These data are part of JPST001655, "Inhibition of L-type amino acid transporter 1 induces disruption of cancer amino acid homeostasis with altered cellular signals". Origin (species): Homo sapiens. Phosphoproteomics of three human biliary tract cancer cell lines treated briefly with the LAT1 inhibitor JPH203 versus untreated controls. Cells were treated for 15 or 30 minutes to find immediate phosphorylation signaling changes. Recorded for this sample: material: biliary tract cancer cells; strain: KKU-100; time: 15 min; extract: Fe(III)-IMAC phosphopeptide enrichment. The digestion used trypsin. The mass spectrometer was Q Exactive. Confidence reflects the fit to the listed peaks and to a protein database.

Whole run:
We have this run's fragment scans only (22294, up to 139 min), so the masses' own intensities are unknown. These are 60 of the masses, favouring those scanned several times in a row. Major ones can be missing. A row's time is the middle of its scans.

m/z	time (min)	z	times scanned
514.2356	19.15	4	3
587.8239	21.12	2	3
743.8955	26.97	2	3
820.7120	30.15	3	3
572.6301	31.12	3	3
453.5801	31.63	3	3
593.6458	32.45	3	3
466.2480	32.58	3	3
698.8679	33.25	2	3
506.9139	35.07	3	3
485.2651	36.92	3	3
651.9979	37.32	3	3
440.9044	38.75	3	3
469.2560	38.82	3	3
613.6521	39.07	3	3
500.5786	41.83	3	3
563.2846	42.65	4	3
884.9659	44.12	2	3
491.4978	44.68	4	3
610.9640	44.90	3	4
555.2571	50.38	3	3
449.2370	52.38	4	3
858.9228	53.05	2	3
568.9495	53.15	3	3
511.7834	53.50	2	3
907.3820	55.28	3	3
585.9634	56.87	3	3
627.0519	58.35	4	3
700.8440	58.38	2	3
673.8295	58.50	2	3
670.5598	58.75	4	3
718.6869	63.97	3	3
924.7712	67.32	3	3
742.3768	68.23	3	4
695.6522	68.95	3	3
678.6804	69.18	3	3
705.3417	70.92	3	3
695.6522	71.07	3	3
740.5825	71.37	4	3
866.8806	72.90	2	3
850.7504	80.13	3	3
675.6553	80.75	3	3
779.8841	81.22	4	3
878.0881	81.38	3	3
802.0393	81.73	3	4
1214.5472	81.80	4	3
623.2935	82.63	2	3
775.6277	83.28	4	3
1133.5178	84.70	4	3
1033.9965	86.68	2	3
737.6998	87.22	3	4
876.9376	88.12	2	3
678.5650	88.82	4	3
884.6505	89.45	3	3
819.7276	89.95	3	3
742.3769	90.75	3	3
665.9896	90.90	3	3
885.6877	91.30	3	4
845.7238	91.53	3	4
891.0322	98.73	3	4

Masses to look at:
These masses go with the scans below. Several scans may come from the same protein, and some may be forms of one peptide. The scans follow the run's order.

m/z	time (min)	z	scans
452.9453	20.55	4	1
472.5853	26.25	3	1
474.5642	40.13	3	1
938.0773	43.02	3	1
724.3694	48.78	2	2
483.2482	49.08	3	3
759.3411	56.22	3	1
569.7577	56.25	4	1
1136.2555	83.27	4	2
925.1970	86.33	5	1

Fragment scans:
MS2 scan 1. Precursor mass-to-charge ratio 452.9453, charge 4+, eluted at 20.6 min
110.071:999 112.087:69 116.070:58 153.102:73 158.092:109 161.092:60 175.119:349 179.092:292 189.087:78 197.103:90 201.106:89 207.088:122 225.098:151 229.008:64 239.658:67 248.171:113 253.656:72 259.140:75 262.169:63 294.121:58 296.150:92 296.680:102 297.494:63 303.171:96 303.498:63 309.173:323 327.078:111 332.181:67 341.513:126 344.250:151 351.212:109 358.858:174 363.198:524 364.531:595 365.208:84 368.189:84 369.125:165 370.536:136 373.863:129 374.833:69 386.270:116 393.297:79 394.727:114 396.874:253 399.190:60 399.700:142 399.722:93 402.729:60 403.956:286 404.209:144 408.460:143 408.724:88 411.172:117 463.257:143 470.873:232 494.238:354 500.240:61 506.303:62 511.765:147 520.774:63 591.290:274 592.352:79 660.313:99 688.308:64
Proposed sequence: (tmt)-RHS(ph)HSHS(ph)PMSTR (confidence 95%)
Protein: Transformer-2 protein homolog beta (TRA2B, P62995)
Ions assigned: 110.071 [immonium H], 112.087 [immonium R-NH3], 158.092 [y1-NH3], 175.119 [y1], 253.656 [b2-NH3++], 259.140 [y2-NH3], 262.169 [b2++], 296.150 [y5++], 296.680 [b3-H3PO4++], 363.198 [y3], 365.208 [b4-H3PO4++], 386.270 [b1], 399.190 [y7-H3PO4++], 408.724 [b5-H3PO4++], 494.238 [y4], 506.303 [b2-NH3], 591.290 [y5], 592.352 [b3-H3PO4], 660.313 [y6-H3PO4]

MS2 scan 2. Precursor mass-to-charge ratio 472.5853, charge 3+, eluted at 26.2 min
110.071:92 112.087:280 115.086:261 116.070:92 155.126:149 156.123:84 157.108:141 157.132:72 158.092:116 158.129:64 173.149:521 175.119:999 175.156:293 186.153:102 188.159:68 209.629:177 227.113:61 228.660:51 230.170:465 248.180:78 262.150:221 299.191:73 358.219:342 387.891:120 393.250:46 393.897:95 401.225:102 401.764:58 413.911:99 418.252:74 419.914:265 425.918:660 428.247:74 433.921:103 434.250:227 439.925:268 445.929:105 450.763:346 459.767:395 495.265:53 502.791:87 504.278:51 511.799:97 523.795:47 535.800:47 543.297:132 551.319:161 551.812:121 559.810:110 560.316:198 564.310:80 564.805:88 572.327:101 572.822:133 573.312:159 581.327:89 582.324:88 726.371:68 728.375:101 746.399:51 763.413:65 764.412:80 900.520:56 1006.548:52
Proposed sequence: (tmt)-S(ph)K(tmt)EDSRR (confidence 90%)
Protein: Transformer-2 protein homolog beta (TRA2B, P62995)
Ions assigned: 112.087 [immonium R-NH3], 157.108 [y1-H2O], 158.092 [y1-NH3], 175.119 [y1], 209.629 [y3++], 230.170 [intact tag], 393.250 [b3-H3PO4++], 401.225 [y3-NH3], 418.252 [y3], 439.925 [parent-H3PO4+++], 450.763 [b4-H3PO4++], 572.327 [b6-H3PO4++], 900.520 [b4-H3PO4]

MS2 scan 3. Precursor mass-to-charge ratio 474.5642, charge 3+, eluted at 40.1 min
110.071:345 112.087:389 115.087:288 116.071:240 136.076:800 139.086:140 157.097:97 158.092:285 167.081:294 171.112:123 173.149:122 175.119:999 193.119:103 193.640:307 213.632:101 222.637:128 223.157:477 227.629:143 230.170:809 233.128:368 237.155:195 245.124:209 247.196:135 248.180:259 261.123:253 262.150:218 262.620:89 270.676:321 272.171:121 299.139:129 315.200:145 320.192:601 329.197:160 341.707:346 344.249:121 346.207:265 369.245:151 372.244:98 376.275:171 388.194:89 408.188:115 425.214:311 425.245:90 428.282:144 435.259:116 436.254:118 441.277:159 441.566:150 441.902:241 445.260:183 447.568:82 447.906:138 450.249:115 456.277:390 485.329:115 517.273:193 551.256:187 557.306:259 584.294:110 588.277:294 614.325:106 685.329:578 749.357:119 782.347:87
Proposed sequence: (tmt)-RSPS(ph)PYYSR (confidence 98%)
Protein: Transformer-2 protein homolog beta (TRA2B, P62995) (or a close relative)
Ions assigned: 112.087 [immonium R-NH3], 136.076 [immonium Y], 158.092 [y1-NH3], 175.119 [y1], 193.640 [b1++], 230.170 [intact tag], 237.155 [b2++], 245.124 [y2-NH3], 262.150 [y2], 320.192 [b4-H3PO4++], 408.188 [y3-NH3], 425.214 [y3], 441.902 [parent-H3PO4+++], 450.249 [b6-H3PO4++], 456.277 [b2-NH3], 588.277 [y4], 685.329 [y5]

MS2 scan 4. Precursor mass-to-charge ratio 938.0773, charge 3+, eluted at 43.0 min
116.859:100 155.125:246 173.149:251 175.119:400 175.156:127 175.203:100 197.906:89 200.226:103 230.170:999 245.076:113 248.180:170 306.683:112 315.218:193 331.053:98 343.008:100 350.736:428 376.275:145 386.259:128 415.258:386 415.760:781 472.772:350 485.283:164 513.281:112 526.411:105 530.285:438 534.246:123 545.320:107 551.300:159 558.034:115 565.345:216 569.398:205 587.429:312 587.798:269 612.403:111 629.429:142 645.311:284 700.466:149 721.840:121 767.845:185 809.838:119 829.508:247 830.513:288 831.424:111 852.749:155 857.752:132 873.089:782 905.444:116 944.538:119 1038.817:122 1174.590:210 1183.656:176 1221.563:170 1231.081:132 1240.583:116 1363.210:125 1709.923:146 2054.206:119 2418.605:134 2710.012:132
Proposed sequence: (tmt)-K(tmt)QDS(ph)S(ph)DEDDDDDEAPK(tmt)R (confidence 99%)
Protein: Chromodomain-helicase-DNA-binding protein 2 (CHD2, O14647)
Ions assigned: 175.119 [y1], 230.170 [intact tag], 245.076 [int. DE], 315.218 [y3++], 350.736 [y4++], 415.258 [y5++], 415.760 [b3++], 472.772 [y6++], 530.285 [y7++], 587.429 [b1], 587.798 [y8++], 612.403 [y3-NH3], 629.429 [y3], 645.311 [y9++], 700.466 [y4], 829.508 [y5], 830.513 [b3], 944.538 [y6], 1174.590 [y8]

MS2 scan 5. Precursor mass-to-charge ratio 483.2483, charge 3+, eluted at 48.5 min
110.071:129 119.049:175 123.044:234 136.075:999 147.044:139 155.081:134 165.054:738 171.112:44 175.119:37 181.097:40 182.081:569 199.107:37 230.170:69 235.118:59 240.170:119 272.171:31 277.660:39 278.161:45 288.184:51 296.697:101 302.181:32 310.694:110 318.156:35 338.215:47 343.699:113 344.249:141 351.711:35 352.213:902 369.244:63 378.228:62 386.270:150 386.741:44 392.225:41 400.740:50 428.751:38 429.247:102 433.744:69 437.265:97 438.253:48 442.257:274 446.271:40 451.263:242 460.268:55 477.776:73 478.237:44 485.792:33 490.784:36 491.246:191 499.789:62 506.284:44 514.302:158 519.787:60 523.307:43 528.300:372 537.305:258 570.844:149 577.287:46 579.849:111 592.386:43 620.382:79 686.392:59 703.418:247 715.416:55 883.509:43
Proposed sequence: (tmt)-RPHT(ph)PTPGIY (confidence 99%)
Protein: Transformer-2 protein homolog beta (TRA2B, P62995)
Ions assigned: 110.071 [immonium H], 136.075 [immonium Y], 155.081 [int. PG], 171.112 [int. GI], 181.097 [int. PT-H2O], 182.081 [y1], 199.107 [int. PT], 230.170 [intact tag], 235.118 [int. PH], 302.181 [b3-NH3++], 310.694 [b3++], 352.213 [b4-H3PO4++], 386.270 [b1], 400.740 [b5-H3PO4++], 451.263 [b6-H3PO4++], 491.246 [b6-H2O++], 499.789 [b7-H3PO4++], 528.300 [b8-H3PO4++], 577.287 [b8++], 592.386 [a3], 620.382 [b3], 703.418 [b4-H3PO4]

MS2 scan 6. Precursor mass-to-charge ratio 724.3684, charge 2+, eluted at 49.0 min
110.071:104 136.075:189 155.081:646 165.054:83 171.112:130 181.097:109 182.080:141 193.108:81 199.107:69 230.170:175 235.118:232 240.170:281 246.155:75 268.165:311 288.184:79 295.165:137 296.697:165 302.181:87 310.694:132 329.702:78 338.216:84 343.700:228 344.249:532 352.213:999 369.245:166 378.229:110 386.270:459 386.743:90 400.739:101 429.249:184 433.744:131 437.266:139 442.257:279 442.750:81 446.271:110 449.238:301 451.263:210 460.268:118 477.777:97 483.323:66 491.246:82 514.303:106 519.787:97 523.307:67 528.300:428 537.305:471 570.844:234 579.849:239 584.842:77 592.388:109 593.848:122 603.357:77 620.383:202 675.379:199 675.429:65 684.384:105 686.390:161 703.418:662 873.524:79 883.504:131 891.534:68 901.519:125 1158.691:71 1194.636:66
The same neutral mass as scan 5, at another charge. Shared peaks include that scan's b1, b3 and y1.
Proposed sequence: (tmt)-RPHT(ph)PTPGIY (confidence 99%)
Protein: Transformer-2 protein homolog beta (TRA2B, P62995)
Ions assigned: 110.071 [immonium H], 136.075 [immonium Y], 182.080 [y1], 230.170 [intact tag], 268.165 [int. PGI], 295.165 [y2], 386.270 [b1], 400.739 [b5-H3PO4++], 449.238 [y4], 451.263 [b6-H3PO4++], 483.323 [b2], 491.246 [b6-H2O++], 528.300 [b8-H3PO4++], 584.842 [b9-H3PO4++], 592.388 [a3], 603.357 [b3-NH3], 620.383 [b3], 675.379 [parent-H3PO4++], 703.418 [b4-H3PO4], 901.519 [b6-H3PO4]

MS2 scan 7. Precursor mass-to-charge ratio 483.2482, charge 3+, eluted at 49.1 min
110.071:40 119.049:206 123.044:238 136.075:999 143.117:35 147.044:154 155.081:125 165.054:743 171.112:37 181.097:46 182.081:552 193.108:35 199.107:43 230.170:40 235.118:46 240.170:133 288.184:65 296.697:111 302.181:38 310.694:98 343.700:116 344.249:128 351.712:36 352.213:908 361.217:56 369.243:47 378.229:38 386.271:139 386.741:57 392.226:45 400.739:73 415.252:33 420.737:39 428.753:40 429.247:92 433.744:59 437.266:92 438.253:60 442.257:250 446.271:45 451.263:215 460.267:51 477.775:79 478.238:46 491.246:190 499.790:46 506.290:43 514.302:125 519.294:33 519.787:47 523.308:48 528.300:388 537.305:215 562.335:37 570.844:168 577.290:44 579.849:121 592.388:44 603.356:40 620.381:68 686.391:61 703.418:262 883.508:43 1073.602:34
Same precursor as scan 5. Recurring here: that scan's b1, b3, b3++, b8++ and y1.
Proposed sequence: (tmt)-RPHT(ph)PTPGIY (confidence 90%)
Protein: Transformer-2 protein homolog beta (TRA2B, P62995)
Ions assigned: 110.071 [immonium H], 136.075 [immonium Y], 143.117 [int. GI-CO], 155.081 [int. PG], 171.112 [int. GI], 181.097 [int. PT-H2O], 182.081 [y1], 199.107 [int. PT], 230.170 [intact tag], 235.118 [int. PH], 302.181 [b3-NH3++], 310.694 [b3++], 352.213 [b4-H3PO4++], 386.271 [b1], 400.739 [b5-H3PO4++], 451.263 [b6-H3PO4++], 491.246 [b6-H2O++], 499.790 [b7-H3PO4++], 528.300 [b8-H3PO4++], 577.290 [b8++], 592.388 [a3], 603.356 [b3-NH3], 620.381 [b3], 703.418 [b4-H3PO4]

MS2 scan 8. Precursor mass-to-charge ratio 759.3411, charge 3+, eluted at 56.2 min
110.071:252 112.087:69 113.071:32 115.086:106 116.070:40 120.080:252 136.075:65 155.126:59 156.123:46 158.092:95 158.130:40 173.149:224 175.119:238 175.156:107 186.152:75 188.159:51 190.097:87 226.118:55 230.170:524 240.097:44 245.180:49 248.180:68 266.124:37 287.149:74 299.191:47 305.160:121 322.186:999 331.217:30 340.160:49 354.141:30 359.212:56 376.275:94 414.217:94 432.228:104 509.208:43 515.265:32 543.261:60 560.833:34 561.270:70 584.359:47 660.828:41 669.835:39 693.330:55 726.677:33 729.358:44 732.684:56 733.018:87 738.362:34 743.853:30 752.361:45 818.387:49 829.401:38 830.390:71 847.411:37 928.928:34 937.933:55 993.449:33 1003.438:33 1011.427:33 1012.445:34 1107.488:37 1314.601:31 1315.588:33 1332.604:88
Proposed sequence: (tmt)-S(ph)DEFRPQNYHQQDFR (confidence 99%)
Protein: Chromodomain-helicase-DNA-binding protein 2 (CHD2, O14647)
Ions assigned: 110.071 [immonium H], 112.087 [immonium R-NH3], 120.080 [immonium F], 136.075 [immonium Y], 158.092 [y1-NH3], 175.119 [y1], 226.118 [int. PQ], 230.170 [intact tag], 266.124 [int. HQ], 305.160 [y2-NH3], 322.186 [y2], 340.160 [int. PQN], 414.217 [b2-H3PO4], 509.208 [int. HQQD], 543.261 [b3-H3PO4], 693.330 [y5], 726.677 [parent-H3PO4+++], 818.387 [y12++], 830.390 [y6], 928.928 [b13-H3PO4++], 993.449 [y7], 1107.488 [y8], 1314.601 [y10-H2O], 1315.588 [y10-NH3], 1332.604 [y10]

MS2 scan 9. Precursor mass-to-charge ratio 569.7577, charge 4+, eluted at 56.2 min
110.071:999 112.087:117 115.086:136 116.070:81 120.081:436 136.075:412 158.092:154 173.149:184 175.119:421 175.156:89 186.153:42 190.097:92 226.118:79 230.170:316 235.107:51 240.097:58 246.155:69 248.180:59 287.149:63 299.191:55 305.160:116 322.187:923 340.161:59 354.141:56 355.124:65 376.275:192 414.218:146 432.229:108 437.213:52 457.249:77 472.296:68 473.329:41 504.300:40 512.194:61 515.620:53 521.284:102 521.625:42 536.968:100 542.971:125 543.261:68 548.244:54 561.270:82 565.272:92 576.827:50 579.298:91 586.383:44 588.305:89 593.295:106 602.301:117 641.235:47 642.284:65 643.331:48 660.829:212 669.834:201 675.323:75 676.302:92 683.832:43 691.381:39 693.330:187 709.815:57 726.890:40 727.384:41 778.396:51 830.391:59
The same neutral mass as scan 8, in a different charge state and at about the same time. Recurring here: that scan's y1, y2, y5 and y6.
Proposed sequence: (tmt)-S(ph)DEFRPQNYHQQDFR (confidence 85%); (tmt)-SDEFRPQNY(ph)HQQDFR (confidence 15%)
Too few site-determining ions to place the modification firmly.
Protein: Chromodomain-helicase-DNA-binding protein 2 (CHD2, O14647)
Ions assigned, taking the likeliest candidate: 110.071 [immonium H], 112.087 [immonium R-NH3], 120.081 [immonium F], 136.075 [immonium Y], 158.092 [y1-NH3], 175.119 [y1], 226.118 [int. PQ], 230.170 [intact tag], 305.160 [y2-NH3], 322.187 [y2], 340.161 [int. PQN], 414.218 [b2-H3PO4], 437.213 [y3], 512.194 [b2], 543.261 [b3-H3PO4], 548.244 [y4-NH3], 565.272 [y4], 593.295 [b8-H3PO4++], 641.235 [b3], 642.284 [b8++], 675.323 [y5-H2O], 676.302 [y5-NH3], 693.330 [y5], 830.391 [y6]

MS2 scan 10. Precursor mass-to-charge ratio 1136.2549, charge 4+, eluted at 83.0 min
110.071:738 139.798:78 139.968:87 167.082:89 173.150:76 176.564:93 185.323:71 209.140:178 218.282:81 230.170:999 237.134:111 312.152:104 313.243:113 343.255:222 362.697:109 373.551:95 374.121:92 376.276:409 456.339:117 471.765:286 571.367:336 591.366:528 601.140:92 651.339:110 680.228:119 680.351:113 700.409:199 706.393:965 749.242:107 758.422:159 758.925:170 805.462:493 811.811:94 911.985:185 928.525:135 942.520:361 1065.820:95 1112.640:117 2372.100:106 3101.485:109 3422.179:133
Proposed sequence: (tmt)-ILDELDK(tmt)DDS(ph)THESLS(ph)QES(ph)ESEEDGIHVDSQK(tmt) (confidence 5%); (tmt)-ILDELDK(tmt)DDS(ph)THESLS(ph)QESES(ph)EEDGIHVDSQK(tmt) (confidence 5%); (tmt)-ILDELDK(tmt)DDS(ph)THESLSQES(ph)ES(ph)EEDGIHVDSQK(tmt) (confidence 5%); (tmt)-ILDELDK(tmt)DDS(ph)THES(ph)LSQES(ph)ESEEDGIHVDSQK(tmt) (confidence 5%)
Too few site-determining ions to place the modification firmly.
Protein: RNA polymerase II-associated protein 3 (RPAP3, Q9H6T3), if the peptide is right
Ions assigned, taking the likeliest candidate: 110.071 [immonium H], 209.140 [int. HV-CO], 230.170 [intact tag], 237.134 [int. HV], 343.255 [b1], 374.121 [int. EED], 376.276 [y1], 456.339 [b2], 471.765 [y6++], 571.367 [b3], 591.366 [y3], 700.409 [b4], 706.393 [y4], 758.422 [b9++], 758.925 [b9++ 13C], 805.462 [y5], 911.985 [b12-H3PO4++], 928.525 [b6], 942.520 [y6]

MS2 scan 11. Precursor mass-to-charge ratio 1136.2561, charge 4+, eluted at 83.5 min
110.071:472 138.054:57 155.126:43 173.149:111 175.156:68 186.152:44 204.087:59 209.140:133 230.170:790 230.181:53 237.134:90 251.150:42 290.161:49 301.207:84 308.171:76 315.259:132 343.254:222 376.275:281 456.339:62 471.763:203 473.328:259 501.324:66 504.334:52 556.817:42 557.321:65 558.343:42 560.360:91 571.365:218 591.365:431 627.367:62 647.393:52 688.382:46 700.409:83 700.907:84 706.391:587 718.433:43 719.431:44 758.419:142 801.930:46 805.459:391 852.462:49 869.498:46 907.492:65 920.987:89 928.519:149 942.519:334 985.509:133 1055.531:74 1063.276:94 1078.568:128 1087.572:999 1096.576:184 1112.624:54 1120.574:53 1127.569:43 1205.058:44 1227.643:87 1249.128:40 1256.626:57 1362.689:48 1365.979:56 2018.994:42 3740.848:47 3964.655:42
Proposed sequence: (tmt)-ILDELDK(tmt)DDSTHESLS(ph)QES(ph)ES(ph)EEDGIHVDSQK(tmt) (confidence 30%); (tmt)-ILDELDK(tmt)DDSTHES(ph)LS(ph)QES(ph)ESEEDGIHVDSQK(tmt) (confidence 25%); (tmt)-ILDELDK(tmt)DDSTHES(ph)LSQES(ph)ES(ph)EEDGIHVDSQK(tmt) (confidence 20%); (tmt)-ILDELDK(tmt)DDSTHES(ph)LS(ph)QESES(ph)EEDGIHVDSQK(tmt) (confidence 20%)
Too few site-determining ions to place the modification firmly.
Protein: RNA polymerase II-associated protein 3 (RPAP3, Q9H6T3)
Ions assigned, taking the likeliest candidate: 110.071 [immonium H], 209.140 [int. HV-CO], 230.170 [intact tag], 237.134 [int. HV], 251.150 [int. IH], 308.171 [int. GIH], 315.259 [a1], 343.254 [b1], 376.275 [y1], 456.339 [b2], 471.763 [y6++], 504.334 [y2], 556.817 [y8++], 571.365 [b3], 591.365 [y3], 688.382 [y4-H2O], 700.409 [b4], 700.907 [b8++], 706.391 [y4], 758.419 [b9++], 801.930 [b10++], 805.459 [y5], 852.462 [b11++], 920.987 [b12++], 928.519 [b6], 942.519 [y6], 985.509 [b13++], 1112.624 [y8], 1227.643 [y9]

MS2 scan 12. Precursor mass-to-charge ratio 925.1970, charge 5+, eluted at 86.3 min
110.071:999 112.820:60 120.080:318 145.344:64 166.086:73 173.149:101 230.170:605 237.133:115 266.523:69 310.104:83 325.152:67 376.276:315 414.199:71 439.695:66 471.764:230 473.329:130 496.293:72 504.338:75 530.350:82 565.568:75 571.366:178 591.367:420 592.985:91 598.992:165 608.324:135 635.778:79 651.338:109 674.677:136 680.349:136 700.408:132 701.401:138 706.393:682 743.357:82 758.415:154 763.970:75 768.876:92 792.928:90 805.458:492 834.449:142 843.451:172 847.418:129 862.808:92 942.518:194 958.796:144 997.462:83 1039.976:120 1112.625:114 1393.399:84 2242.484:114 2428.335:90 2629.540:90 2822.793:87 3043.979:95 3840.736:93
Proposed sequence: (tmt)-ILDELDK(tmt)DDS(ph)THES(ph)LS(ph)QES(ph)ESEEDGIHVDSQK(tmt) (confidence 20%); (tmt)-ILDELDK(tmt)DDS(ph)THES(ph)LSQES(ph)ES(ph)EEDGIHVDSQK(tmt) (confidence 20%); (tmt)-ILDELDK(tmt)DDS(ph)THES(ph)LS(ph)QESES(ph)EEDGIHVDSQK(tmt) (confidence 20%); (tmt)-ILDELDK(tmt)DDS(ph)THESLS(ph)QES(ph)ES(ph)EEDGIHVDSQK(tmt) (confidence 15%)
Too few site-determining ions to place the modification firmly.
Protein: RNA polymerase II-associated protein 3 (RPAP3, Q9H6T3), if the peptide is right
Ions assigned, taking the likeliest candidate: 110.071 [immonium H], 230.170 [intact tag], 237.133 [int. HV], 376.276 [y1], 471.764 [y6++], 504.338 [y2], 571.366 [b3], 591.367 [y3], 700.408 [b4], 701.401 [int. LDK(tmt)D], 706.393 [y4], 758.415 [b9++], 792.928 [b10-H3PO4++], 805.458 [y5], 843.451 [b11-H3PO4++], 942.518 [y6], 1112.625 [y8]

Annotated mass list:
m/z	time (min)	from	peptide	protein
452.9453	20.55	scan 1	(tmt)-RHS(ph)HSHS(ph)PMSTR	TRA2B
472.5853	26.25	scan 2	(tmt)-S(ph)K(tmt)EDSRR	TRA2B
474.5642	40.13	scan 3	(tmt)-RSPS(ph)PYYSR	TRA2B (or a close relative)
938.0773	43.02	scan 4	(tmt)-K(tmt)QDS(ph)S(ph)DEDDDDDEAPK(tmt)R	CHD2
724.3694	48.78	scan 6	(tmt)-RPHT(ph)PTPGIY	TRA2B
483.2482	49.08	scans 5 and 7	(tmt)-RPHT(ph)PTPGIY	TRA2B
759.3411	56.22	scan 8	(tmt)-S(ph)DEFRPQNYHQQDFR	CHD2
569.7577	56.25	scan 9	(tmt)-S(ph)DEFRPQNYHQQDFR (site uncertain)	CHD2
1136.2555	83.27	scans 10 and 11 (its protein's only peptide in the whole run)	(tmt)-ILDELDK(tmt)DDSTHESLS(ph)QES(ph)ES(ph)EEDGIHVDSQK(tmt) (site uncertain)	RPAP3 (rests on one peptide)
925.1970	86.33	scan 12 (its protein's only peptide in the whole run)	(tmt)-ILDELDK(tmt)DDS(ph)THES(ph)LS(ph)QES(ph)ESEEDGIHVDSQK(tmt) (only a guess)	RPAP3, if the peptide is right (rests on one peptide)

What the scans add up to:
- Scans 1, 2, 3, 5, 6 and 7: 4 peptides of Transformer-2 protein homolog beta (TRA2B, P62995). These scans cover residues 39-45, 93-104, 198-207 and 263-271 of its 288 residues. 1 of the peptides could also come from a close relative.
- Scans 4, 8 and 9: 2 peptides of Chromodomain-helicase-DNA-binding protein 2 (CHD2, O14647). These scans cover residues 204-220 and 1728-1742 of its 1828 residues.